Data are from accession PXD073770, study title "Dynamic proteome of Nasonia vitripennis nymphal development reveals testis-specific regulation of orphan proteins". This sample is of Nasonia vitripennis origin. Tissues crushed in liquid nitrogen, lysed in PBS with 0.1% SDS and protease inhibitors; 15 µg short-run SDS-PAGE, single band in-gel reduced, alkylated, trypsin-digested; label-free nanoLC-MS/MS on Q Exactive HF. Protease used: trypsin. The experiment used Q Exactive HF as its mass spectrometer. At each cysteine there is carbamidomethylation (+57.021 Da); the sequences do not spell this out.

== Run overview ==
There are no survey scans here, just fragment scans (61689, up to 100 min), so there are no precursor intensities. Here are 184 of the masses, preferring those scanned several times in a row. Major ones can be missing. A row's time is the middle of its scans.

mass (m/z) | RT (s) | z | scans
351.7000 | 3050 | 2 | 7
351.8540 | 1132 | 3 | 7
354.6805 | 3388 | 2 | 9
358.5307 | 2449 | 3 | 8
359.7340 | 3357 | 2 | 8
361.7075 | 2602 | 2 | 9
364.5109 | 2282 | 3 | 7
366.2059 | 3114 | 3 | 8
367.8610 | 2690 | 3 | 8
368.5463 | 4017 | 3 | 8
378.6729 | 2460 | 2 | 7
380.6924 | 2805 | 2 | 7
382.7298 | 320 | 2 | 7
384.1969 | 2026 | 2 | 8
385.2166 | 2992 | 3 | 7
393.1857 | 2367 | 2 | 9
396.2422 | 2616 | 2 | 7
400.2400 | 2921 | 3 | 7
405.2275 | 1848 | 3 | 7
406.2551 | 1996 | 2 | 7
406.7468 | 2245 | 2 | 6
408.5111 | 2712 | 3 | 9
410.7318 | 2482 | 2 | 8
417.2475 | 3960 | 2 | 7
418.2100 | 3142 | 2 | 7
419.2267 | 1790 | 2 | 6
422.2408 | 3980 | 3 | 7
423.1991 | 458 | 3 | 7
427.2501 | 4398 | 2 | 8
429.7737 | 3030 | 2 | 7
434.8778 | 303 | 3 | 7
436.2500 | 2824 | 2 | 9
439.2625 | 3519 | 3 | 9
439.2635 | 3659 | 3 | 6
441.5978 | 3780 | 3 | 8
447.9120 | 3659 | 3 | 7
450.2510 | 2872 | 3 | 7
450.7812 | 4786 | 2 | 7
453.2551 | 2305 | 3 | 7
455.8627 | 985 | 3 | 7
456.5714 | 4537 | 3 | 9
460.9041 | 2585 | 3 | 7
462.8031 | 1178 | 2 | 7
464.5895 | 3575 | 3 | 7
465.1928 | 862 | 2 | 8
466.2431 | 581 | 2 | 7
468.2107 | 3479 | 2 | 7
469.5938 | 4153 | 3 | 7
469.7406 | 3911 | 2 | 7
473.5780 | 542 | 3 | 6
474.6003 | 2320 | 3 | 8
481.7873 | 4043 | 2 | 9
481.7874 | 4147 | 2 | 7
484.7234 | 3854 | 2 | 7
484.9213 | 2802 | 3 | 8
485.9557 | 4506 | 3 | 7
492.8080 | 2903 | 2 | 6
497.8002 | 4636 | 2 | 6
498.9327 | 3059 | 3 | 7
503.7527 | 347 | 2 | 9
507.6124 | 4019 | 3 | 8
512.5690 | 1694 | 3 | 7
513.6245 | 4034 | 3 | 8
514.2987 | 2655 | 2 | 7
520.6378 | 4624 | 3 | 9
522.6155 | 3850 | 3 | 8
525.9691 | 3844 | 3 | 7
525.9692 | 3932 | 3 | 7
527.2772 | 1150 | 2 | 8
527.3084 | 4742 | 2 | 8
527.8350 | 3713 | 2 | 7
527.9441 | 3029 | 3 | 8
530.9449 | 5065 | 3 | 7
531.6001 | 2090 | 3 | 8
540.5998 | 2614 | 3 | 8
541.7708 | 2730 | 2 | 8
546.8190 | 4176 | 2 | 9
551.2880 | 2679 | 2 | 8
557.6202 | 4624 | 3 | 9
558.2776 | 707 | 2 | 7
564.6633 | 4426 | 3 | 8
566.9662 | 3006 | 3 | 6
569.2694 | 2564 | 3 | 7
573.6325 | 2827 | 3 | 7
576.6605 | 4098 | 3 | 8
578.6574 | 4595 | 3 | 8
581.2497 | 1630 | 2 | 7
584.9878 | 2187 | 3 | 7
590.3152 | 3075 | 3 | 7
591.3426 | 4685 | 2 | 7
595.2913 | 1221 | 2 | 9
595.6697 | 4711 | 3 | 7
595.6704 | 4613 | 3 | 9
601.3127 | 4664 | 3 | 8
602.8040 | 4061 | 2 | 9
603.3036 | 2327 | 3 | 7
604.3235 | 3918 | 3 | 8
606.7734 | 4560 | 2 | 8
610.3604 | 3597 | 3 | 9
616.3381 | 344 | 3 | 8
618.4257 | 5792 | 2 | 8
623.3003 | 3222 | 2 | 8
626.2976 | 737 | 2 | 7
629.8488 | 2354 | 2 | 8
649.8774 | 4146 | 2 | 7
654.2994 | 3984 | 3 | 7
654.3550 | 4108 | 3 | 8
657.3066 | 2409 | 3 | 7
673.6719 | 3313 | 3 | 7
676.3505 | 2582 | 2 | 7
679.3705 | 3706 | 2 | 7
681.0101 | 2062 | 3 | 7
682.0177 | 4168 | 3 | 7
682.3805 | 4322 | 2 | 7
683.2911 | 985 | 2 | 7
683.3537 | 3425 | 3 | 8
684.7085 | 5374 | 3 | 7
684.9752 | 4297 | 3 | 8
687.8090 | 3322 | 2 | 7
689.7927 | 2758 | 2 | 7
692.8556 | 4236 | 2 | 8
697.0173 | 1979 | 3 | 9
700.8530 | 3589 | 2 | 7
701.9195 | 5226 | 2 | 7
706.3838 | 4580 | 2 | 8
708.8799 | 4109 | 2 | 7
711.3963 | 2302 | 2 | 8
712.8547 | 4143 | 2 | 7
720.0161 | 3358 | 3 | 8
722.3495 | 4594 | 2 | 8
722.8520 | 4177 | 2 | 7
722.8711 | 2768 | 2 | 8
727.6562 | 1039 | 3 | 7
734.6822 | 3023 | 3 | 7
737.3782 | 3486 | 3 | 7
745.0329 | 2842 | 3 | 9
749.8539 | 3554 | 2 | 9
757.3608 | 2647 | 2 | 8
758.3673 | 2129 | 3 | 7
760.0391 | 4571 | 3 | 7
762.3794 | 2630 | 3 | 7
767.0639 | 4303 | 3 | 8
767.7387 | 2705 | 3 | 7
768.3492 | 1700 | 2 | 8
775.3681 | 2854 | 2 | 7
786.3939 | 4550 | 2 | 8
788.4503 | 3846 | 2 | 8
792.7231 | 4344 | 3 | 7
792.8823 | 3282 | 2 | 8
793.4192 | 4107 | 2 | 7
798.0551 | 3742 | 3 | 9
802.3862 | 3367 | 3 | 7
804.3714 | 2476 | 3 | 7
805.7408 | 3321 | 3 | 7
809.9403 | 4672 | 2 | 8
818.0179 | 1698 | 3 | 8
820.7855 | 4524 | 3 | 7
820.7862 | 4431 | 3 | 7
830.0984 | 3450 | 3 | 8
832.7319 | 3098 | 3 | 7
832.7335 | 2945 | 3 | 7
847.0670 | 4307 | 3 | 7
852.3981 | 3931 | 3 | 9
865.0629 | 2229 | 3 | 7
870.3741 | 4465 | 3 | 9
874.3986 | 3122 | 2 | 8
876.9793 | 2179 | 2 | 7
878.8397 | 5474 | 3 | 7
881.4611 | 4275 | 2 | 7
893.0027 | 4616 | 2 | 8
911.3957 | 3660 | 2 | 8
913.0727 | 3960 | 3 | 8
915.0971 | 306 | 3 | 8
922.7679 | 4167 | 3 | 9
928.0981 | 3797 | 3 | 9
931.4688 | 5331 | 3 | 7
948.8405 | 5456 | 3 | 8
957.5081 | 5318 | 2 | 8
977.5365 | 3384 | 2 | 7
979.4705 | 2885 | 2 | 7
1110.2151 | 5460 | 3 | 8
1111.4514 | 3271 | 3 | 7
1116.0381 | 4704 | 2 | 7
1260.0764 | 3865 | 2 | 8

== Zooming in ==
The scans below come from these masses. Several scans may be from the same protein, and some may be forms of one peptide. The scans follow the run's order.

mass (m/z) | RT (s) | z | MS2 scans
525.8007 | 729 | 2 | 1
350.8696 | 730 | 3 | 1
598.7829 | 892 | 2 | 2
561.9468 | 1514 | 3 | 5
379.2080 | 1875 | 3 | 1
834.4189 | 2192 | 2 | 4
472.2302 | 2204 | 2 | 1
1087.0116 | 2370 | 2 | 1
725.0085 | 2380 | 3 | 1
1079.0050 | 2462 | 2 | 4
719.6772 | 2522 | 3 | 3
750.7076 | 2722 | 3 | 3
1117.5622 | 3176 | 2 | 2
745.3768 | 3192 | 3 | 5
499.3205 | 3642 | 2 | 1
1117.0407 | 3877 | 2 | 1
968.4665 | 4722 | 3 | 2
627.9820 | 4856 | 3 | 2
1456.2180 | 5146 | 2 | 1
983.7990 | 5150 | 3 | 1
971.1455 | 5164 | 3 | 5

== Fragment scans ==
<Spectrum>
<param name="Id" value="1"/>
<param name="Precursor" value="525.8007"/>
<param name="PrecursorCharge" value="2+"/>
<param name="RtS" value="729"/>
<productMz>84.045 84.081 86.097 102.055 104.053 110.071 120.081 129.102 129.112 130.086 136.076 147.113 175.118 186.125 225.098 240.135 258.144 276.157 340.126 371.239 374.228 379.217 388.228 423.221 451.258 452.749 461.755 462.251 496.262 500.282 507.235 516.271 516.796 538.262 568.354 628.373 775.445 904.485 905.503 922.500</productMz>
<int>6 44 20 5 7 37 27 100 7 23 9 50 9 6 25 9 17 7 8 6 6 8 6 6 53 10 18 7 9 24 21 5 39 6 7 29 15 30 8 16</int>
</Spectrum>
Call: RTIEKFEK
Confidence: fairly confident, 95%
Protein: Elongation factor 1-alpha (100114226, A0A7M7LUH4)
Marked peaks: 147.113 (y1), 276.157 (y2), 423.221 (y3), 371.239 (b3), 500.282 (b4), 628.373 (b5), 775.445 (b6), 388.228 (b6(2+)), 904.485 (b7), 452.749 (b7(2+)), 129.102 (y1-H2O), 130.086 (y1-NH3), 258.144 (y2-H2O), 379.217 (b6-H2O(2+)), 129.112 (a1), 516.796 (prec-H2O(2+)), 84.045 (imm. E-H2O), 84.081 (imm. K-NH3), 86.097 (imm. L/I), 102.055 (imm. E), 120.081 (imm. F)

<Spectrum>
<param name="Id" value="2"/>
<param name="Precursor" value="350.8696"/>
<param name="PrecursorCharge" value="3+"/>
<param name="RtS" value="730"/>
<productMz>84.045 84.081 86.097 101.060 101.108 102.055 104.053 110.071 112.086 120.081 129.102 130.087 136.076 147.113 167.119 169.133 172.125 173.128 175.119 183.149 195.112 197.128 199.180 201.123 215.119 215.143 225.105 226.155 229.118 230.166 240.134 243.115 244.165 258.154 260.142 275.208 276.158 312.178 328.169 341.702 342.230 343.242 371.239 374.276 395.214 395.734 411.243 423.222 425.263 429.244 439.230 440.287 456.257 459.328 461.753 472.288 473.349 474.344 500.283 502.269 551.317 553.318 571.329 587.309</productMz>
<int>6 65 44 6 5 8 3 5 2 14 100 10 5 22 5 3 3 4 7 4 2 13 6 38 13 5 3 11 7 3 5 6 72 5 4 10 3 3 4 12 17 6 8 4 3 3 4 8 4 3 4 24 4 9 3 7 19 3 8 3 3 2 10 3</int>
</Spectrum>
The same neutral mass as scan 1, in a different charge state and at about the same time. Recurring here: that scan's b3, b4, y1, y2 and y3.
Call: RTIEKFEK
Confidence: confident, 99%
Protein: Elongation factor 1-alpha (100114226, A0A7M7LUH4)
Marked peaks: 147.113 (y1), 276.158 (y2), 423.222 (y3), 551.317 (y4), 258.154 (b2), 371.239 (b3), 500.283 (b4), 129.102 (y1-H2O), 130.087 (y1-NH3), 439.230 (y7-NH3(2+)), 343.242 (a3), 472.288 (a4), 84.045 (imm. E-H2O), 84.081 (imm. K-NH3), 86.097 (imm. L/I), 101.108 (imm. K), 102.055 (imm. E), 112.086 (imm. R-NH3), 120.081 (imm. F)

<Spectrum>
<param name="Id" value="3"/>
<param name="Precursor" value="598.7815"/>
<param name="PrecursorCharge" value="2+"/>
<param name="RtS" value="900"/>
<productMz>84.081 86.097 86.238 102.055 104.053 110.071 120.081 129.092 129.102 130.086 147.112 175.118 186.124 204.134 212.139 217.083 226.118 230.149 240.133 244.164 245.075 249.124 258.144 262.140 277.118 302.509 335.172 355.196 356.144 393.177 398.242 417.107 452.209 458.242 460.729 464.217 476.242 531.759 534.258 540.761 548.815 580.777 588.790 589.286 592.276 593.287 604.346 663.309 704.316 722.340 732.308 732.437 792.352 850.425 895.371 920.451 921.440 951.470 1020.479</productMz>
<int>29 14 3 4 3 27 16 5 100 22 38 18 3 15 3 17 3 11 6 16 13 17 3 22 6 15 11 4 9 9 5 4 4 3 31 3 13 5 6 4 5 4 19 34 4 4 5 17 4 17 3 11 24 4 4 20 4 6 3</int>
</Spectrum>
Call: FEKEAQEMGK
Confidence: fairly confident, 90%
Protein: Elongation factor 1-alpha (100114226, A0A7M7LUH4)
Marked peaks: 147.112 (y1), 204.134 (y2), 335.172 (y3), 464.217 (y4), 592.276 (y5), 663.309 (y6), 792.352 (y7), 920.451 (y8), 460.729 (y8(2+)), 277.118 (b2), 534.258 (b4), 129.102 (y1-H2O), 130.086 (y1-NH3), 186.124 (y2-H2O), 452.209 (y8-NH3(2+)), 249.124 (a2), 84.081 (imm. K-NH3), 102.055 (imm. E), 104.053 (imm. M), 120.081 (imm. F)

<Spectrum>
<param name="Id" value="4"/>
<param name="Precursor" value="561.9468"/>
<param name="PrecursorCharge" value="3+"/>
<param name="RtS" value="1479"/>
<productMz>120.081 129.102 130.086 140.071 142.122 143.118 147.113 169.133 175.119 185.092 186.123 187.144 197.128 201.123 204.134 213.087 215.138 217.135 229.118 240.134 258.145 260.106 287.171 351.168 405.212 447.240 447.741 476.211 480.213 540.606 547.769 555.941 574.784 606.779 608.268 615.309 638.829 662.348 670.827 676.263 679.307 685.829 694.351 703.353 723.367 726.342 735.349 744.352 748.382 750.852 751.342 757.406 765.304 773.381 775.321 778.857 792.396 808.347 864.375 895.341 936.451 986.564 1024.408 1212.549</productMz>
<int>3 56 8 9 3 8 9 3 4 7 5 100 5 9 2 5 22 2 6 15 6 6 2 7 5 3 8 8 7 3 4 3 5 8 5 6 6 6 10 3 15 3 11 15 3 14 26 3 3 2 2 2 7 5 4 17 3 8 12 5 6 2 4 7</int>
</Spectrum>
Call: TIEKFEKEAQEM(ox)GK
Confidence: confident, 99%
Protein: Elongation factor 1-alpha (100114226, A0A7M7LUH4)
Marked peaks: 147.113 (y1), 204.134 (y2), 351.168 (y3), 480.213 (y4), 608.268 (y5), 679.307 (y6), 808.347 (y7), 936.451 (y8), 1212.549 (y10), 606.779 (y10(2+)), 670.827 (y11(2+)), 735.349 (y12(2+)), 215.138 (b2), 748.382 (b6), 129.102 (y1-H2O), 130.086 (y1-NH3), 186.123 (y2-H2O), 287.171 (y3-CH4SO), 615.309 (y6-CH4SO), 744.352 (y7-CH4SO), 574.784 (y10-CH4SO(2+)), 638.829 (y11-CH4SO(2+)), 703.353 (y12-CH4SO(2+)), 726.342 (y12-H2O(2+)), 197.128 (b2-H2O), 187.144 (a2), 555.941 (prec-H2O(3+)), 240.134 (EK-H2O internal), 258.145 (EK internal), 405.212 (EKF internal), 120.081 (imm. F)

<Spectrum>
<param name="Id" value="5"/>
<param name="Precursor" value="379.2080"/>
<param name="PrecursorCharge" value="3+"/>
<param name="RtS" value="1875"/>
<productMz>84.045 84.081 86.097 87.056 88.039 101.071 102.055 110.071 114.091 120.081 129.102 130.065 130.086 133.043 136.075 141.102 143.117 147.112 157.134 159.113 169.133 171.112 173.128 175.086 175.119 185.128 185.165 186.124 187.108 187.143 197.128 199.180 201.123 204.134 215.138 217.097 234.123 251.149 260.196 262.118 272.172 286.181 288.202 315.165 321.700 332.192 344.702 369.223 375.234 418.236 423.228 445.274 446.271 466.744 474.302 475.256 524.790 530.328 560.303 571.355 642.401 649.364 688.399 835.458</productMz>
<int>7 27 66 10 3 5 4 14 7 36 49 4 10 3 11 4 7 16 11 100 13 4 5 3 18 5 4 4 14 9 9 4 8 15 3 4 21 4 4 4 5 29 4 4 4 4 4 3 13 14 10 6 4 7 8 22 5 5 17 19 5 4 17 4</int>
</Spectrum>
Call: SVNFKDLQGK
Confidence: confident, 99%
Protein: a variant or close relative of Elongation factor 1-alpha (100114226, A0A7M7LUH4)
Marked peaks: 147.112 (y1), 204.134 (y2), 332.192 (y3), 445.274 (y4), 560.303 (y5), 688.399 (y6), 344.702 (y6(2+)), 835.458 (y7), 418.236 (y7(2+)), 475.256 (y8(2+)), 524.790 (y9(2+)), 187.108 (b2), 466.744 (b8(2+)), 129.102 (y1-H2O), 130.086 (y1-NH3), 186.124 (y2-H2O), 315.165 (y3-NH3), 159.113 (a2), 234.123 (NF-CO internal), 262.118 (NF internal), 84.045 (imm. Q-NH3), 84.081 (imm. K-NH3), 86.097 (imm. L/I), 87.056 (imm. N), 88.039 (imm. D), 101.071 (imm. Q), 120.081 (imm. F)

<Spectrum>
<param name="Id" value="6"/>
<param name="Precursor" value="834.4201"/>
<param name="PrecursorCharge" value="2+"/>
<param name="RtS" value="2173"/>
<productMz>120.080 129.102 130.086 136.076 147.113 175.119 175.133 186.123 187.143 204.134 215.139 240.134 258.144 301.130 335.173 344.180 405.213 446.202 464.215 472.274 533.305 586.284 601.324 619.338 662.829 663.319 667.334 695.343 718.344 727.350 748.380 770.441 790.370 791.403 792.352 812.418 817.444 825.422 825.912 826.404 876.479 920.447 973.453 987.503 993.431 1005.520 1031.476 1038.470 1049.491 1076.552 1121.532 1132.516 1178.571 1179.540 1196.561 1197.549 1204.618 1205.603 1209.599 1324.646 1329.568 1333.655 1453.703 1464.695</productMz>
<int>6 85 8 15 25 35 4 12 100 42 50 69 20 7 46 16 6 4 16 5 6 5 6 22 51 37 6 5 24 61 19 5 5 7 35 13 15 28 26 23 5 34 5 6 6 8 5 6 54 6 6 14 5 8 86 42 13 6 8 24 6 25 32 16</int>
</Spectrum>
Compared with scan 4, this peptide measures about 15.99 Da lighter. Recurring here: that scan's b2, b6, y1 and y2. Shifted by that mass: scan 4's y3 to 335.173, y4 to 464.215, y7 to 792.352, y8 to 920.447, y10 to 1196.561.
Call: TIEKFEKEAQEMGK
Confidence: confident, 99%
Protein: Elongation factor 1-alpha (100114226, A0A7M7LUH4)
Marked peaks: 147.113 (y1), 204.134 (y2), 335.173 (y3), 464.215 (y4), 792.352 (y7), 920.447 (y8), 1049.491 (y9), 1196.561 (y10), 1324.646 (y11), 662.829 (y11(2+)), 1453.703 (y12), 727.350 (y12(2+)), 215.139 (b2), 344.180 (b3), 472.274 (b4), 619.338 (b5), 748.380 (b6), 876.479 (b7), 1005.520 (b8), 1076.552 (b9), 1204.618 (b10), 1333.655 (b11), 667.334 (b11(2+)), 1464.695 (b12), 129.102 (y1-H2O), 130.086 (y1-NH3), 186.123 (y2-H2O), 446.202 (y4-H2O), 1031.476 (y9-H2O), 1179.540 (y10-NH3), 718.344 (y12-H2O(2+)), 601.324 (b5-H2O), 987.503 (b8-H2O), 187.143 (a2), 825.912 (prec-NH3(2+)), 240.134 (EK-H2O internal), 258.144 (EK internal), 405.213 (EKF internal), 533.305 (KFEK internal), 120.080 (imm. F)

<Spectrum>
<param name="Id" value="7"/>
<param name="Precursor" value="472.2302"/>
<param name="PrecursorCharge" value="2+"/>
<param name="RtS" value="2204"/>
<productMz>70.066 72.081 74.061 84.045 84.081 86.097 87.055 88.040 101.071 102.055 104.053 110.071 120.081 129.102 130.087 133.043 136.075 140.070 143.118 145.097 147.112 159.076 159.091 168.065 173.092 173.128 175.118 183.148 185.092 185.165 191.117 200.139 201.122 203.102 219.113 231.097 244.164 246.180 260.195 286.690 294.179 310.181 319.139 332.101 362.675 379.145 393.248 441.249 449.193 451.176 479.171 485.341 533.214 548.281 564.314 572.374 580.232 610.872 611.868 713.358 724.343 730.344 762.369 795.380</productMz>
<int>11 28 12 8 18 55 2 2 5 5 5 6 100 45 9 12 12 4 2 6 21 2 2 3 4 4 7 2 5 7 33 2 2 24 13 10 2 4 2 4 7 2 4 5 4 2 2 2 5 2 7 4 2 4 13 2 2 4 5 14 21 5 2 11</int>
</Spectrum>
Call: FACGNFVK via the M+1 peak
Confidence: fairly confident, 85%
Also possible: TEGSGAFFK, doubtful, 10%
The fragments do not clearly separate these candidates.
Protein: Membrane metallo-endopeptidase-like 1 (A0A7M7H6E2)
Marked peaks for the leading candidate: 147.112 (y1), 246.180 (y2), 393.248 (y3), 564.314 (y5), 724.343 (y6), 362.675 (y6(2+)), 795.380 (y7), 219.113 (b2), 379.145 (b3), 129.102 (y1-H2O), 130.087 (y1-NH3), 191.117 (a2), 319.139 (GNF internal), 332.101 (CGN internal), 479.171 (CGNF internal), 72.081 (imm. V), 84.081 (imm. K-NH3), 87.055 (imm. N), 120.081 (imm. F), 133.043 (imm. C(cam))

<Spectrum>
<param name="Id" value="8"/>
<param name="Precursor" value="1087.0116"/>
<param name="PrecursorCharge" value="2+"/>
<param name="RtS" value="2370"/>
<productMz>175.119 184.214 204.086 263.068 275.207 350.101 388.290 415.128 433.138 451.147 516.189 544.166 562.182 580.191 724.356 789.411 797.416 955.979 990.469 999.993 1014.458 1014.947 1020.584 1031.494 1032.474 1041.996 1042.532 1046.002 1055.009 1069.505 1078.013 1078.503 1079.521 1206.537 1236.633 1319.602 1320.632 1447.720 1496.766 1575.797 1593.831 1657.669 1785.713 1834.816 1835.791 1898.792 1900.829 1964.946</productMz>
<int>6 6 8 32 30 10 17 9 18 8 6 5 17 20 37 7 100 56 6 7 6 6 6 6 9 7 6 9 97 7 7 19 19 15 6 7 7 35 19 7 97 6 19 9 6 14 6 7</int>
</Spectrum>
Call: M(ox)DSTEPPYSEARFEEIKK
Confidence: fairly confident, 90%
Protein: Elongation factor 1-alpha (100114226, A0A7M7LUH4)
Marked peaks: 275.207 (y2), 388.290 (y3), 1020.584 (y8), 1496.766 (y12), 1593.831 (y13), 797.416 (y13(2+)), 955.979 (y16(2+)), 263.068 (b2), 350.101 (b3), 451.147 (b4), 580.191 (b5), 1785.713 (b15), 1898.792 (b16), 1575.797 (y13-H2O), 433.138 (b4-H2O), 516.189 (b5-CH4SO), 562.182 (b5-H2O), 1834.816 (b16-CH4SO), 1055.009 (prec-CH4SO(2+)), 1078.013 (prec-H2O(2+)), 1078.503 (prec-NH3(2+))

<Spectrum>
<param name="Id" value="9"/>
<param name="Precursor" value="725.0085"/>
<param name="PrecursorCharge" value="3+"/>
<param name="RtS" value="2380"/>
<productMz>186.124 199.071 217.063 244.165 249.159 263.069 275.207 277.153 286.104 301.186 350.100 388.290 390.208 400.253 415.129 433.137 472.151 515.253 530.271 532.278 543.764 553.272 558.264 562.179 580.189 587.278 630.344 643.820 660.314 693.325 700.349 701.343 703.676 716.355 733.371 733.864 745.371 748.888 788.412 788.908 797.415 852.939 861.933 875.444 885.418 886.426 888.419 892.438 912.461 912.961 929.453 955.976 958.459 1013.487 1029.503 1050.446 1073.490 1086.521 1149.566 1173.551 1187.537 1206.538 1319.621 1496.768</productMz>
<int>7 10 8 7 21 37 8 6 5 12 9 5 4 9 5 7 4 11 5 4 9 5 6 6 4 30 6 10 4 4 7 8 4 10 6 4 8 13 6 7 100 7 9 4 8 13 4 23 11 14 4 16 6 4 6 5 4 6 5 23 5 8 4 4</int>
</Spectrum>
Same neutral mass as scan 8, at another charge and at about the same time. Recurring here: scan 8's b2, b3, b5, y2, y3, y12, y13(2+) and y16(2+).
Call: M(ox)DSTEPPYSEARFEEIKK
Confidence: fairly confident, 90%
Protein: Elongation factor 1-alpha (100114226, A0A7M7LUH4)
Marked peaks: 275.207 (y2), 388.290 (y3), 1496.768 (y12), 748.888 (y12(2+)), 797.415 (y13(2+)), 861.933 (y14(2+)), 912.461 (y15(2+)), 955.976 (y16(2+)), 1013.487 (y17(2+)), 263.069 (b2), 350.100 (b3), 580.189 (b5), 788.412 (y13-H2O(2+)), 788.908 (y13-NH3(2+)), 199.071 (b2-CH4SO), 286.104 (b3-CH4SO), 433.137 (b4-H2O), 562.179 (b5-H2O), 703.676 (prec-CH4SO(3+)), 912.961 (y15(2+) isotope)

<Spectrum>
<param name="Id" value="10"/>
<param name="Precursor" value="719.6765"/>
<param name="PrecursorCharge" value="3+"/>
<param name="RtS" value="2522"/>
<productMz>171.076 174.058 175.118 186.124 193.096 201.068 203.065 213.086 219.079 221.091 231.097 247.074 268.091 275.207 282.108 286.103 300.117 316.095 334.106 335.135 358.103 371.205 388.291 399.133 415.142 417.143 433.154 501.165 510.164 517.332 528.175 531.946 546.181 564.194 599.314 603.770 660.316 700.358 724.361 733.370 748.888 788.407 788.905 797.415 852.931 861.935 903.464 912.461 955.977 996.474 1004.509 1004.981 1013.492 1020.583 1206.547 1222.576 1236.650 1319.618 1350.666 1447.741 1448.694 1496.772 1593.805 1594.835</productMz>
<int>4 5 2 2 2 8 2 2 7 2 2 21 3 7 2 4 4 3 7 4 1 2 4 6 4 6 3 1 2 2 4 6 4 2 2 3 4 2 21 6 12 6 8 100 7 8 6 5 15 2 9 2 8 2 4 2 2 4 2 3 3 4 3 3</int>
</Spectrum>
Against scan 9, the neutral mass is about 16.00 Da lighter. The peaks in common include that scan's y3, y12, y12(2+), y13(2+), y14(2+), y15(2+), y16(2+) and y17(2+). Shifted by that mass: scan 9's b2 to 247.074, b3 to 334.106, b5 to 564.194.
Call: MDSTEPPYSEARFEEIKK
Confidence: confident, 99%
Protein: Elongation factor 1-alpha (100114226, A0A7M7LUH4)
Marked peaks: 275.207 (y2), 388.291 (y3), 517.332 (y4), 1020.583 (y8), 1236.650 (y10), 700.358 (y11(2+)), 1496.772 (y12), 748.888 (y12(2+)), 1593.805 (y13), 797.415 (y13(2+)), 861.935 (y14(2+)), 912.461 (y15(2+)), 955.977 (y16(2+)), 1013.492 (y17(2+)), 247.074 (b2), 334.106 (b3), 564.194 (b5), 788.407 (y13-H2O(2+)), 788.905 (y13-NH3(2+)), 852.931 (y14-H2O(2+)), 903.464 (y15-H2O(2+)), 1004.981 (y17-NH3(2+)), 316.095 (b3-H2O), 417.143 (b4-H2O), 546.181 (b5-H2O), 219.079 (a2), 203.065 (DS internal), 213.086 (TE-H2O internal), 231.097 (TE internal), 433.154 (DSTE internal)

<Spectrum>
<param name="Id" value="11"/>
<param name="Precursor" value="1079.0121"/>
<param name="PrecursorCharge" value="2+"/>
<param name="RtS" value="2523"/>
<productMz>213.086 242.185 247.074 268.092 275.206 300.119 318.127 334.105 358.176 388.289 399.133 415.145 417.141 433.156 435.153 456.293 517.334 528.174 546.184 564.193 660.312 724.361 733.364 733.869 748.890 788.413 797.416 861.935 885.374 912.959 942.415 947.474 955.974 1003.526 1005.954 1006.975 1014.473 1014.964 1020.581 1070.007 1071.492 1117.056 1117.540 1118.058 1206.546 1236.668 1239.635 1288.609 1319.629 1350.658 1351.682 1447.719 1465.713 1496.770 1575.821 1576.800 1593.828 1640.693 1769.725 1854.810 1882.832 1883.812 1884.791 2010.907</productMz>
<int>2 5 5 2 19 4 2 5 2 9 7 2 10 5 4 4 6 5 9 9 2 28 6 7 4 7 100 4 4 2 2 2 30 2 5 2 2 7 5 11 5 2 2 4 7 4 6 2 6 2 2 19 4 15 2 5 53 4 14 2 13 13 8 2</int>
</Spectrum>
The same neutral mass as scan 10, in a different charge state and at about the same time. Shared peaks include that scan's y8, y10, y12, y12(2+), y13, y13(2+), y14(2+) and y16(2+).
Call: MDSTEPPYSEARFEEIKK
Confidence: confident, 99%
Protein: Elongation factor 1-alpha (100114226, A0A7M7LUH4)
Marked peaks: 275.206 (y2), 388.289 (y3), 517.334 (y4), 1020.581 (y8), 1236.668 (y10), 1496.770 (y12), 748.890 (y12(2+)), 1593.828 (y13), 797.416 (y13(2+)), 861.935 (y14(2+)), 955.974 (y16(2+)), 247.074 (b2), 334.105 (b3), 435.153 (b4), 564.193 (b5), 1640.693 (b14), 1769.725 (b15), 885.374 (b15(2+)), 1882.832 (b16), 2010.907 (b17), 1005.954 (b17(2+)), 1575.821 (y13-H2O), 1576.800 (y13-NH3), 788.413 (y13-H2O(2+)), 947.474 (y16-NH3(2+)), 417.141 (b4-H2O), 546.184 (b5-H2O), 1854.810 (a16), 1070.007 (prec-H2O(2+)), 242.185 (IK internal), 300.119 (STE-H2O internal), 318.127 (STE internal), 358.176 (PPY internal), 433.156 (DSTE internal)

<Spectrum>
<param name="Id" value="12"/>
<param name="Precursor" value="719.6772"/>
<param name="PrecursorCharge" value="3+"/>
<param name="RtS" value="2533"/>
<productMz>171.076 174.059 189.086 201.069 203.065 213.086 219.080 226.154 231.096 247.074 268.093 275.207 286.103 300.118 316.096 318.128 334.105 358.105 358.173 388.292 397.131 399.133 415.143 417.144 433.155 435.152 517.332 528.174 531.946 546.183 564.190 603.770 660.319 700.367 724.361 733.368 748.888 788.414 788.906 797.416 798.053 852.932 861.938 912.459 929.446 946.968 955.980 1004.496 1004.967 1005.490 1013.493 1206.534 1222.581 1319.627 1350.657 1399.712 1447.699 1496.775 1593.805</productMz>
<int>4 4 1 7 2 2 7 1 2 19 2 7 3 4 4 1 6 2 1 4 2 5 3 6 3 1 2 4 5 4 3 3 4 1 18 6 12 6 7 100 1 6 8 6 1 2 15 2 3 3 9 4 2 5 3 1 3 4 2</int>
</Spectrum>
Same neutral mass as scan 11, in a different charge state and at about the same time. The peaks in common include that scan's y3, y4, y12, y12(2+), y13, y13(2+), y14(2+) and y16(2+).
Call: MDSTEPPYSEARFEEIKK
Confidence: confident, 99%
Protein: Elongation factor 1-alpha (100114226, A0A7M7LUH4)
Marked peaks: 275.207 (y2), 388.292 (y3), 517.332 (y4), 1399.712 (y11), 700.367 (y11(2+)), 1496.775 (y12), 748.888 (y12(2+)), 1593.805 (y13), 797.416 (y13(2+)), 861.938 (y14(2+)), 912.459 (y15(2+)), 955.980 (y16(2+)), 1013.493 (y17(2+)), 247.074 (b2), 334.105 (b3), 435.152 (b4), 564.190 (b5), 788.414 (y13-H2O(2+)), 788.906 (y13-NH3(2+)), 852.932 (y14-H2O(2+)), 946.968 (y16-H2O(2+)), 1004.496 (y17-H2O(2+)), 1004.967 (y17-NH3(2+)), 316.096 (b3-H2O), 417.144 (b4-H2O), 546.183 (b5-H2O), 219.080 (a2), 171.076 (ST-H2O internal), 189.086 (ST internal), 203.065 (DS internal), 213.086 (TE-H2O internal), 231.096 (TE internal), 300.118 (STE-H2O internal), 318.128 (STE internal), 358.173 (PPY internal), 433.155 (DSTE internal)

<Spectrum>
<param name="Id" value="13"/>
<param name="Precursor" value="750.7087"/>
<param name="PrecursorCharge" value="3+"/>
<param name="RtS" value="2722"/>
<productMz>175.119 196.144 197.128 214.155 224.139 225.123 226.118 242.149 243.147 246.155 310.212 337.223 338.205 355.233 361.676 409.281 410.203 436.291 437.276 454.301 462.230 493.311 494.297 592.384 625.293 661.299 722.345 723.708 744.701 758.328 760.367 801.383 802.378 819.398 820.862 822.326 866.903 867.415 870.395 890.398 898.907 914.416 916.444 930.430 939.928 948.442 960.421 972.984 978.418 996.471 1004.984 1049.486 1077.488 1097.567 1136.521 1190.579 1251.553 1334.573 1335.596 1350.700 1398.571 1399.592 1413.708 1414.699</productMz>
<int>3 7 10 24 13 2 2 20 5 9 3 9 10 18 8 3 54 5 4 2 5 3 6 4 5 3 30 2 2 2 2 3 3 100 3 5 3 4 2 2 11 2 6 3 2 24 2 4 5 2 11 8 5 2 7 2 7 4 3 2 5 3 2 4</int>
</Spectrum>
Call: QLIVGVNKM(ox)DSTEPPYSEAR
Confidence: confident, 99%
Protein: Elongation factor 1-alpha (100114226, A0A7M7LUH4)
Marked peaks: 175.119 (y1), 246.155 (y2), 462.230 (y4), 625.293 (y5), 722.345 (y6), 361.676 (y6(2+)), 819.398 (y7), 410.203 (y7(2+)), 948.442 (y8), 1049.486 (y9), 1136.521 (y10), 1251.553 (y11), 1398.571 (y12), 820.862 (y14(2+)), 870.395 (y15(2+)), 898.907 (y16(2+)), 1004.984 (y18(2+)), 242.149 (b2), 355.233 (b3), 454.301 (b4), 801.383 (y7-H2O), 802.378 (y7-NH3), 930.430 (y8-H2O), 866.903 (y16-CH4SO(2+)), 890.398 (y16-NH3(2+)), 939.928 (y17-NH3(2+)), 972.984 (y18-CH4SO(2+)), 996.471 (y18-NH3(2+)), 224.139 (b2-H2O), 225.123 (b2-NH3), 337.223 (b3-H2O), 338.205 (b3-NH3), 436.291 (b4-H2O), 437.276 (b4-NH3), 493.311 (b5-H2O), 494.297 (b5-NH3), 592.384 (b6-H2O), 1097.567 (b10-NH3), 1413.708 (b13-H2O), 214.155 (a2), 744.701 (prec-H2O(3+)), 243.147 (NK internal)

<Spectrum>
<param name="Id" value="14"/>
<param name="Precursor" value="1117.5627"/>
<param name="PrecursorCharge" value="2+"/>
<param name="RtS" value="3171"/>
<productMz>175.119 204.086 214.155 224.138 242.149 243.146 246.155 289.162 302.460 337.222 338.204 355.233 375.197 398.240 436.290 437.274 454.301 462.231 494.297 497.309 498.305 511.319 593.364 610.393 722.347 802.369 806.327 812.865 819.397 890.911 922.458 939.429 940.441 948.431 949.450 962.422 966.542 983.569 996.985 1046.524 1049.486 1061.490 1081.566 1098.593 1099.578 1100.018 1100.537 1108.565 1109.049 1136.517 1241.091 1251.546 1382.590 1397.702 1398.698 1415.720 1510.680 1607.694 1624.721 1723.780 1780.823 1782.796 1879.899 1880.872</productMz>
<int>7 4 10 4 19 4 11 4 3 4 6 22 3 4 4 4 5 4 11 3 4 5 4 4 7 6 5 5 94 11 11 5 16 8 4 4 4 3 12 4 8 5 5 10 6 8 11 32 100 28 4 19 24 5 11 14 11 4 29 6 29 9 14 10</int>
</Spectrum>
Relative to scan 13, this peptide measures about 15.99 Da lighter. Shared peaks include scan 13's y2, y4, y6, y7, y8, y9, y10 and y11. Shifted by that mass, divided by the ion's charge: that scan's y12 to 1382.590, y14(2+) to 812.865, y16(2+) to 890.911, y18(2+) to 996.985.
Call: QLIVGVNKMDSTEPPYSEAR
Confidence: confident, 99%
Protein: Elongation factor 1-alpha (100114226, A0A7M7LUH4)
Marked peaks: 175.119 (y1), 246.155 (y2), 375.197 (y3), 462.231 (y4), 722.347 (y6), 819.397 (y7), 948.431 (y8), 1049.486 (y9), 1136.517 (y10), 1251.546 (y11), 1382.590 (y12), 1510.680 (y13), 1624.721 (y14), 812.865 (y14(2+)), 1723.780 (y15), 1780.823 (y16), 890.911 (y16(2+)), 1879.899 (y17), 940.441 (y17(2+)), 996.985 (y18(2+)), 242.149 (b2), 355.233 (b3), 454.301 (b4), 511.319 (b5), 610.393 (b6), 983.569 (b9), 1098.593 (b10), 1415.720 (b13), 802.369 (y7-NH3), 1607.694 (y14-NH3), 224.138 (b2-H2O), 337.222 (b3-H2O), 338.204 (b3-NH3), 436.290 (b4-H2O), 437.274 (b4-NH3), 494.297 (b5-NH3), 593.364 (b6-NH3), 966.542 (b9-NH3), 1081.566 (b10-NH3), 1397.702 (b13-H2O), 1398.698 (b13-NH3), 214.155 (a2), 1109.049 (prec-NH3(2+)), 243.146 (NK internal)

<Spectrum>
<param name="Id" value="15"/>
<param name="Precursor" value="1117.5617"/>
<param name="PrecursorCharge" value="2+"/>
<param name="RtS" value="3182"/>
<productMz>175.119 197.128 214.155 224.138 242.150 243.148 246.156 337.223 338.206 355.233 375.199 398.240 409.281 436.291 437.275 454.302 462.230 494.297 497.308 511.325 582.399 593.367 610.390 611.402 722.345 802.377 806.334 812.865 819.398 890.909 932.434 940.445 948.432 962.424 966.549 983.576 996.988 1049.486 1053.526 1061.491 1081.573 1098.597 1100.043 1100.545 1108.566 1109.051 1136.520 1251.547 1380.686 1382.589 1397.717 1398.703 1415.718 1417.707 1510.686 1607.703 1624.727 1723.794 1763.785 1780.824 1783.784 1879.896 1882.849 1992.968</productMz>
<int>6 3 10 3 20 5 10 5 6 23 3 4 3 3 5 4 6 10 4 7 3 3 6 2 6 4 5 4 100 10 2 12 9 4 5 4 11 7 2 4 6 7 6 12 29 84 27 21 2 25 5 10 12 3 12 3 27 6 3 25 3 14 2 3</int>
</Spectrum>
Same precursor as scan 14 and at about the same time. The peaks in common include that scan's y14, y14(2+), y15, y16, y16(2+), y17, y17(2+) and y18(2+).
Call: QLIVGVNKMDSTEPPYSEAR
Confidence: confident, 99%
Protein: Elongation factor 1-alpha (100114226, A0A7M7LUH4)
Marked peaks: 175.119 (y1), 246.156 (y2), 375.199 (y3), 462.230 (y4), 722.345 (y6), 819.398 (y7), 1049.486 (y9), 1136.520 (y10), 1251.547 (y11), 1382.589 (y12), 1510.686 (y13), 1624.727 (y14), 812.865 (y14(2+)), 1723.794 (y15), 1780.824 (y16), 890.909 (y16(2+)), 1879.896 (y17), 940.445 (y17(2+)), 1992.968 (y18), 996.988 (y18(2+)), 1053.526 (y19(2+)), 242.150 (b2), 355.233 (b3), 454.302 (b4), 511.325 (b5), 610.390 (b6), 983.576 (b9), 1098.597 (b10), 1415.718 (b13), 802.377 (y7-NH3), 1607.703 (y14-NH3), 1763.785 (y16-NH3), 224.138 (b2-H2O), 337.223 (b3-H2O), 338.206 (b3-NH3), 436.291 (b4-H2O), 437.275 (b4-NH3), 494.297 (b5-NH3), 593.367 (b6-NH3), 966.549 (b9-NH3), 1081.573 (b10-NH3), 1397.717 (b13-H2O), 1398.703 (b13-NH3), 214.155 (a2), 582.399 (a6), 1109.051 (prec-NH3(2+))

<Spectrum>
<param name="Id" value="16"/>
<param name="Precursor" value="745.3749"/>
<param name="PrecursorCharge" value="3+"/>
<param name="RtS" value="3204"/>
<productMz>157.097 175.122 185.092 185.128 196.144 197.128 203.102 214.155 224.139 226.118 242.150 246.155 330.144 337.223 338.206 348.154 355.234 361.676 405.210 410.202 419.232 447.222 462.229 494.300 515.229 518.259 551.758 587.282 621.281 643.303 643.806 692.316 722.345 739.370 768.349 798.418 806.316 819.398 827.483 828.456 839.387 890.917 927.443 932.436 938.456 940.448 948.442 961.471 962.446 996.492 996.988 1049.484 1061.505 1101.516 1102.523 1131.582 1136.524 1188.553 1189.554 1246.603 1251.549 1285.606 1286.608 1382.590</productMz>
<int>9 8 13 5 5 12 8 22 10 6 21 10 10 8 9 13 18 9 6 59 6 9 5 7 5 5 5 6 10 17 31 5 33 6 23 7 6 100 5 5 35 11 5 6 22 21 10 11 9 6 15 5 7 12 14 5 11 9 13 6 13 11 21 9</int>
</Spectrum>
Same neutral mass as scan 15, in a different charge state and at about the same time. Recurring here: scan 15's y7, y9, y10, y11, y12, y16(2+), y17(2+) and y18(2+).
Call: QLIVGVNKMDSTEPPYSEAR
Confidence: confident, 99%
Protein: Elongation factor 1-alpha (100114226, A0A7M7LUH4)
Marked peaks: 175.122 (y1), 246.155 (y2), 462.229 (y4), 722.345 (y6), 361.676 (y6(2+)), 819.398 (y7), 410.202 (y7(2+)), 948.442 (y8), 1049.484 (y9), 1136.524 (y10), 1251.549 (y11), 1382.590 (y12), 890.917 (y16(2+)), 940.448 (y17(2+)), 996.988 (y18(2+)), 242.150 (b2), 355.234 (b3), 224.139 (b2-H2O), 337.223 (b3-H2O), 338.206 (b3-NH3), 494.300 (b5-NH3), 214.155 (a2), 739.370 (prec-H2O(3+)), 157.097 (VG internal), 330.144 (PYS-H2O internal), 348.154 (PYS internal)

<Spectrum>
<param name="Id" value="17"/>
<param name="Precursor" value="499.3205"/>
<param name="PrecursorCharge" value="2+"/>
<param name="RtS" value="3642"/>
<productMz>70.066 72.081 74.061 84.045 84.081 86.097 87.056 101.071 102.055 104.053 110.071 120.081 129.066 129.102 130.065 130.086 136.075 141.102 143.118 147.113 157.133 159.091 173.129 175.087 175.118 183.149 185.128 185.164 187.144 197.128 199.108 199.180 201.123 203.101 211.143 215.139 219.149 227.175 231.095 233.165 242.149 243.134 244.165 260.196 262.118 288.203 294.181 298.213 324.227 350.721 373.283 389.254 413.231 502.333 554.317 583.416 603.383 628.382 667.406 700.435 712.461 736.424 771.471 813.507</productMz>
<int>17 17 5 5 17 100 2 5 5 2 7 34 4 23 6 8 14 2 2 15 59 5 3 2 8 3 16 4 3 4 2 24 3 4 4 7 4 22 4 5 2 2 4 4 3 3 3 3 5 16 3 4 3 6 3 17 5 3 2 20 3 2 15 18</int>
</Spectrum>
Call: LLAPTLITR
Confidence: fairly confident, 85%
Protein: Small ribosomal subunit protein mS26 (A0A7M7QYE4)
Marked peaks: 175.118 (y1), 389.254 (y3), 502.333 (y4), 603.383 (y5), 700.435 (y6), 350.721 (y6(2+)), 771.471 (y7), 227.175 (b2), 298.213 (b3), 199.180 (a2), 70.066 (imm. P), 74.061 (imm. T), 86.097 (imm. L/I)
Looks chimeric with: AITEPLLLK/2 at m/z 499.32, with 147.113 (y1), 185.128 (b2), 260.196 (y2), 373.283 (y3), 583.416 (y5), 712.461 (y6), 813.507 (y7)

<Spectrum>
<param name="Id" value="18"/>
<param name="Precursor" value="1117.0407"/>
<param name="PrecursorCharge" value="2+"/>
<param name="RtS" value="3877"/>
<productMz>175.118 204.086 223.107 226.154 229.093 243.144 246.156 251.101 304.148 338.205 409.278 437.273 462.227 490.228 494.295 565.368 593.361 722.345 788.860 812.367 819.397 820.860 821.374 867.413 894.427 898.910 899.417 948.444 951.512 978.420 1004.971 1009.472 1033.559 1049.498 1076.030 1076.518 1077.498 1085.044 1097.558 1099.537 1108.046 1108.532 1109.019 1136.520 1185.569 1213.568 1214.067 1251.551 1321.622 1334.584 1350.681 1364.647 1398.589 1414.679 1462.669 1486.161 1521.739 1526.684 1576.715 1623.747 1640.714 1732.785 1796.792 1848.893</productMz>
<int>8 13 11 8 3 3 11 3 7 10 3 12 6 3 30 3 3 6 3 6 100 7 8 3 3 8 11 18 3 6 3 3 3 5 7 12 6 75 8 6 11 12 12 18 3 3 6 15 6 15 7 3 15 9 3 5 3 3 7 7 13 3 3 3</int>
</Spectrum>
Compared with scan 13, this peptide measures about 17.04 Da lighter. Recurring here: that scan's y8, y9, y10, y11, y12, y14(2+), y16(2+) and y18(2+). Moved by the same mass: scan 13's b3 to 338.205, b4 to 437.273.
Call: (pyro)-QLIVGVNKM(ox)DSTEPPYSEAR
Confidence: confident, 99%
Protein: Elongation factor 1-alpha (100114226, A0A7M7LUH4)
Marked peaks: 175.118 (y1), 246.156 (y2), 462.227 (y4), 722.345 (y6), 819.397 (y7), 948.444 (y8), 1049.498 (y9), 1136.520 (y10), 1251.551 (y11), 1398.589 (y12), 1526.684 (y13), 1640.714 (y14), 820.860 (y14(2+)), 1796.792 (y16), 898.910 (y16(2+)), 1004.971 (y18(2+)), 338.205 (b3), 437.273 (b4), 494.295 (b5), 593.361 (b6), 1097.558 (b10), 1414.679 (b13), 1334.584 (y12-CH4SO), 1462.669 (y13-CH4SO), 1576.715 (y14-CH4SO), 788.860 (y14-CH4SO(2+)), 1033.559 (b10-CH4SO), 1350.681 (b13-CH4SO), 409.278 (a4), 565.368 (a6), 1085.044 (prec-CH4SO(2+)), 1108.046 (prec-H2O(2+)), 1108.532 (prec-NH3(2+)), 223.107 (YS-CO internal), 243.144 (NK internal), 251.101 (YS internal), 899.417 (y16(2+) isotope)

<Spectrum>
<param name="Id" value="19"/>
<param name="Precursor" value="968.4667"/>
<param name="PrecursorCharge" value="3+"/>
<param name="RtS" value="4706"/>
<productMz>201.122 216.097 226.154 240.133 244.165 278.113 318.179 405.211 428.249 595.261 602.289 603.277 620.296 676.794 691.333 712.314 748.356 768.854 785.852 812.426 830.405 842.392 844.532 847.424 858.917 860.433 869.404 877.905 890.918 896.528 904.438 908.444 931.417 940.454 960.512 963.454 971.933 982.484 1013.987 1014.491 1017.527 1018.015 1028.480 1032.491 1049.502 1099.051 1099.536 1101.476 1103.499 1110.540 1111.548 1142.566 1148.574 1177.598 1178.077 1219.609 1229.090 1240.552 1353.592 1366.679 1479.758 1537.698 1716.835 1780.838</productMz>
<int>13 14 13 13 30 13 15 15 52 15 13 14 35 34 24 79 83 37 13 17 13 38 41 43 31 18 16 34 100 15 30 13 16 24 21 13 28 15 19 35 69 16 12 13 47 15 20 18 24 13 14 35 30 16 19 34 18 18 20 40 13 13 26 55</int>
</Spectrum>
Call: IGYNTASVAFVPISGWHGDNM(ox)LEPSPK
Confidence: fairly confident, 90%
Protein: a variant or close relative of Elongation factor 1-alpha (100114226, A0A7M7LUH4)
Marked peaks: 244.165 (y2), 428.249 (y4), 1103.499 (y10), 1240.552 (y11), 785.852 (y14(2+)), 842.392 (y15(2+)), 1780.838 (y16), 890.918 (y16(2+)), 940.454 (y17(2+)), 1013.987 (y18(2+)), 1049.502 (y19(2+)), 1099.051 (y20(2+)), 1142.566 (y21(2+)), 1178.077 (y22(2+)), 620.296 (b6), 226.154 (y2-H2O), 982.484 (y9-CH4SO), 1028.480 (y9-H2O), 1716.835 (y16-CH4SO), 858.917 (y16-CH4SO(2+)), 1219.609 (y23-H2O(2+)), 602.289 (b6-H2O), 603.277 (b6-NH3), 318.179 (VAF internal), 405.211 (SVAF internal), 1014.491 (y18(2+) isotope)
Looks chimeric with: FSHDSDLEVAHNAIFAMGLVGAGTNNSK/3 at m/z 968.13, with 691.333 (y7), 748.356 (y8), 847.424 (y9), 960.512 (y10), 1017.527 (y11), 1148.574 (y12), 1366.679 (y14), 1479.758 (y15)

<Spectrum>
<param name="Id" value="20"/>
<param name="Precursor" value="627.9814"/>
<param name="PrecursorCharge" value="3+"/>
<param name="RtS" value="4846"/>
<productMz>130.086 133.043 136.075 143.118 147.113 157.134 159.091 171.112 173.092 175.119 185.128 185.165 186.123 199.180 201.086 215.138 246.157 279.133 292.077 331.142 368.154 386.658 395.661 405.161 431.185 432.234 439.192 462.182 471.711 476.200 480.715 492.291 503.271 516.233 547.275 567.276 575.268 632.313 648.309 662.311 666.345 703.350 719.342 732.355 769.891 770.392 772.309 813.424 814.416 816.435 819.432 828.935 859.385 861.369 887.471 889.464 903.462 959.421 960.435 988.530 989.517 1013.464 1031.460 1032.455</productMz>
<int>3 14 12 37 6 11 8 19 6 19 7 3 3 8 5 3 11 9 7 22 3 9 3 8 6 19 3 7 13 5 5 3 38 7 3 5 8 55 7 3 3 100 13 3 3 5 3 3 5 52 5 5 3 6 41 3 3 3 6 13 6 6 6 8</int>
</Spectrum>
Call: no reliable match

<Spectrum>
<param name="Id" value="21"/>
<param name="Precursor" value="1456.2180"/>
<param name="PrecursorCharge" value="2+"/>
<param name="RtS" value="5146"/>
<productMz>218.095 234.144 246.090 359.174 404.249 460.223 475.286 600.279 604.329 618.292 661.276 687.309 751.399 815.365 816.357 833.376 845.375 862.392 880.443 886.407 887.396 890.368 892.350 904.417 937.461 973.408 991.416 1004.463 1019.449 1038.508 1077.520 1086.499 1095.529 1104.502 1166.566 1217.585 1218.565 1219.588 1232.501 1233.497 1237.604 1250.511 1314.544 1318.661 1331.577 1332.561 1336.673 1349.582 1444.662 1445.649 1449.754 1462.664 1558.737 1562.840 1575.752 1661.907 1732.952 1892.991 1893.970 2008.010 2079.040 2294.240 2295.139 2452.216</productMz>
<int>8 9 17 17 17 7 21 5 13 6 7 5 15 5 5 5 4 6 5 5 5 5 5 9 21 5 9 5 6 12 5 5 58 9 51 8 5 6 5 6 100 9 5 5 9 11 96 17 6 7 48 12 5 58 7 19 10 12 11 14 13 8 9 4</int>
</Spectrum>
Call: NMITGTSQADCAVLIVAAGTGEFEAGISK
Confidence: confident, 99%
Protein: Elongation factor 1-alpha (100114226, A0A7M7LUH4)
Marked peaks: 234.144 (y2), 404.249 (y4), 475.286 (y5), 604.329 (y6), 751.399 (y7), 880.443 (y8), 937.461 (y9), 1038.508 (y10), 1095.529 (y11), 1166.566 (y12), 1237.604 (y13), 1336.673 (y14), 1449.754 (y15), 1562.840 (y16), 1661.907 (y17), 1732.952 (y18), 1892.991 (y19), 2008.010 (y20), 2079.040 (y21), 2452.216 (y25), 246.090 (b2), 359.174 (b3), 460.223 (b4), 618.292 (b6), 833.376 (b8), 904.417 (b9), 1019.449 (b10), 1250.511 (b12), 1349.582 (b13), 1462.664 (b14), 1575.752 (b15), 1077.520 (y11-H2O), 1219.588 (y13-H2O), 1318.661 (y14-H2O), 600.279 (b6-H2O), 687.309 (b7-H2O), 815.365 (b8-H2O), 816.357 (b8-NH3), 886.407 (b9-H2O), 887.396 (b9-NH3), 1232.501 (b12-H2O), 1331.577 (b13-H2O), 1332.561 (b13-NH3), 1444.662 (b14-H2O), 1445.649 (b14-NH3), 218.095 (a2), 1233.497 (b12-H2O isotope)

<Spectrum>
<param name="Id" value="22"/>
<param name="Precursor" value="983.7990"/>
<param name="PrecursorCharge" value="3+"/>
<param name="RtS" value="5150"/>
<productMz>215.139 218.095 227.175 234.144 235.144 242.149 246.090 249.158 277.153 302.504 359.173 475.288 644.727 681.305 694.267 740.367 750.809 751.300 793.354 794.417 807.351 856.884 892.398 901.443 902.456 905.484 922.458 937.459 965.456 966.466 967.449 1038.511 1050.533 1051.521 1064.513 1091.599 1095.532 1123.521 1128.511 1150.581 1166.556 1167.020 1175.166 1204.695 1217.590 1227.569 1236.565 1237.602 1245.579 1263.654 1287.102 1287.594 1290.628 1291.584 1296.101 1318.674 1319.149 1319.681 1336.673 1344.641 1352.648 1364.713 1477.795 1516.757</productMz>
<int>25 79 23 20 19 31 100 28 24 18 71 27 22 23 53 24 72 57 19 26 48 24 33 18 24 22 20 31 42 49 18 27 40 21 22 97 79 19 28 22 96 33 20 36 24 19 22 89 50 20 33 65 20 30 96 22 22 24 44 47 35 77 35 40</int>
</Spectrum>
Call: NMITGTSQADCAVLIVAAGTGEFEAGISK and a potassium ion in place of a proton (+37.956 Da), position not fixed by the fragments
Confidence: tentative, 40%
Protein: Elongation factor 1-alpha (100114226, A0A7M7LUH4), if the peptide is right
Marked peaks: 234.144 (y2), 475.288 (y5), 937.459 (y9), 1038.511 (y10), 1095.532 (y11), 1166.556 (y12), 1237.602 (y13), 1336.673 (y14), 1245.579 (y25(2+)), 1296.101 (y26(2+)), 1352.648 (y27(2+)), 246.090 (b2), 359.173 (b3), 1236.565 (y25-H2O(2+)), 1287.102 (y26-H2O(2+)), 1287.594 (y26-NH3(2+)), 218.095 (a2), 215.139 (IT internal), 227.175 (LI internal), 242.149 (VAA internal)

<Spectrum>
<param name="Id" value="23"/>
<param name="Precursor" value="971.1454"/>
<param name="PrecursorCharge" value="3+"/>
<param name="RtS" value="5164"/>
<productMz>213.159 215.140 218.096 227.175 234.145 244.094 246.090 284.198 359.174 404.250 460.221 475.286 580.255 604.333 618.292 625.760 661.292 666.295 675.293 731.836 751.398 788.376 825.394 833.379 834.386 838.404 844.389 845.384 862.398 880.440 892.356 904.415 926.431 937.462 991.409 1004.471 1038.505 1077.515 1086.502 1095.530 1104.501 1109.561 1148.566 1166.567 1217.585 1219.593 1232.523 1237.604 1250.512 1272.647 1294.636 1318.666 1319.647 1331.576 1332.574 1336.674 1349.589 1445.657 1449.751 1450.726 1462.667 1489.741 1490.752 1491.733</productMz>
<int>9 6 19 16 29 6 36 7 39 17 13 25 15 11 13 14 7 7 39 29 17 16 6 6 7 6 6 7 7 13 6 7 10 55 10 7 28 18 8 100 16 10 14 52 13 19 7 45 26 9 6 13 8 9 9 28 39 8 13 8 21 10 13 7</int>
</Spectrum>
Same neutral mass as scan 21, in a different charge state and at about the same time. The peaks in common include scan 21's y8, y9, y10, y11, y12, y13, y14 and y15.
Call: NMITGTSQADCAVLIVAAGTGEFEAGISK
Confidence: confident, 99%
Protein: Elongation factor 1-alpha (100114226, A0A7M7LUH4)
Marked peaks: 234.145 (y2), 404.250 (y4), 475.286 (y5), 604.333 (y6), 751.398 (y7), 880.440 (y8), 937.462 (y9), 1038.505 (y10), 1095.530 (y11), 1166.567 (y12), 1237.604 (y13), 1336.674 (y14), 1449.751 (y15), 246.090 (b2), 359.174 (b3), 460.221 (b4), 618.292 (b6), 833.379 (b8), 904.415 (b9), 1250.512 (b12), 1349.589 (b13), 1462.667 (b14), 1077.515 (y11-H2O), 1148.566 (y12-H2O), 1219.593 (y13-H2O), 1318.666 (y14-H2O), 1319.647 (y14-NH3), 1331.576 (b13-H2O), 218.096 (a2), 213.159 (VL internal), 215.140 (IT internal), 227.175 (LI internal), 284.198 (AVL internal), 1332.574 (b13-H2O isotope)

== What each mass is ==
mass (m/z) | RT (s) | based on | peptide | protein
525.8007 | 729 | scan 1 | RTIEKFEK | Elongation factor 1-alpha (A0A7M7LUH4)
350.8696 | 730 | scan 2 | RTIEKFEK | Elongation factor 1-alpha (A0A7M7LUH4)
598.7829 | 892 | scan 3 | FEKEAQEMGK | Elongation factor 1-alpha (A0A7M7LUH4)
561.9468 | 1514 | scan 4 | TIEKFEKEAQEM(ox)GK | Elongation factor 1-alpha (A0A7M7LUH4)
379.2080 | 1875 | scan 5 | SVNFKDLQGK | a variant or close relative of Elongation factor 1-alpha (A0A7M7LUH4)
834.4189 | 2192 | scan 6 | TIEKFEKEAQEMGK | Elongation factor 1-alpha (A0A7M7LUH4)
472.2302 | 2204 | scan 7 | FACGNFVK via the M+1 peak | Membrane metallo-endopeptidase-like 1 (A0A7M7H6E2)
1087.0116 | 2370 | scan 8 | M(ox)DSTEPPYSEARFEEIKK | Elongation factor 1-alpha (A0A7M7LUH4)
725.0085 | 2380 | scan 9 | M(ox)DSTEPPYSEARFEEIKK | Elongation factor 1-alpha (A0A7M7LUH4)
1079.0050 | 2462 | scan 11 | MDSTEPPYSEARFEEIKK | Elongation factor 1-alpha (A0A7M7LUH4)
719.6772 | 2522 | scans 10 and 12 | MDSTEPPYSEARFEEIKK | Elongation factor 1-alpha (A0A7M7LUH4)
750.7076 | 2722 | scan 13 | QLIVGVNKM(ox)DSTEPPYSEAR | Elongation factor 1-alpha (A0A7M7LUH4)
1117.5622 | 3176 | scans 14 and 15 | QLIVGVNKMDSTEPPYSEAR | Elongation factor 1-alpha (A0A7M7LUH4)
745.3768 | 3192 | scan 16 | QLIVGVNKMDSTEPPYSEAR | Elongation factor 1-alpha (A0A7M7LUH4)
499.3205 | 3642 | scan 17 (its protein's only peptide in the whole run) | LLAPTLITR | Small ribosomal subunit protein mS26 (A0A7M7QYE4) (rests on one peptide)
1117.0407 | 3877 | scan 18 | (pyro)-QLIVGVNKM(ox)DSTEPPYSEAR | Elongation factor 1-alpha (A0A7M7LUH4)
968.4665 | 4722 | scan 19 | IGYNTASVAFVPISGWHGDNM(ox)LEPSPK | a variant or close relative of Elongation factor 1-alpha (A0A7M7LUH4)
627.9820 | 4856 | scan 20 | no label | -
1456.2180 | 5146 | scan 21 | NMITGTSQADCAVLIVAAGTGEFEAGISK | Elongation factor 1-alpha (A0A7M7LUH4)
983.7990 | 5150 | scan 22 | NMITGTSQADCAVLIVAAGTGEFEAGISK with a potassium ion in place of a proton (+37.956 Da); the site is not settled (only a guess) | Elongation factor 1-alpha (A0A7M7LUH4), if the peptide is right
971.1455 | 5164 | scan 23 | NMITGTSQADCAVLIVAAGTGEFEAGISK | Elongation factor 1-alpha (A0A7M7LUH4)

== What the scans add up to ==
- Scans 1, 2, 3, 4, 5, 6, 8, 9, 10, 11, 12, 13, 14, 15, 16, 18, 19, 21 and 23: 8 peptides of Elongation factor 1-alpha (100114226, A0A7M7LUH4) or of its close relatives. Scan 22 may belong here too.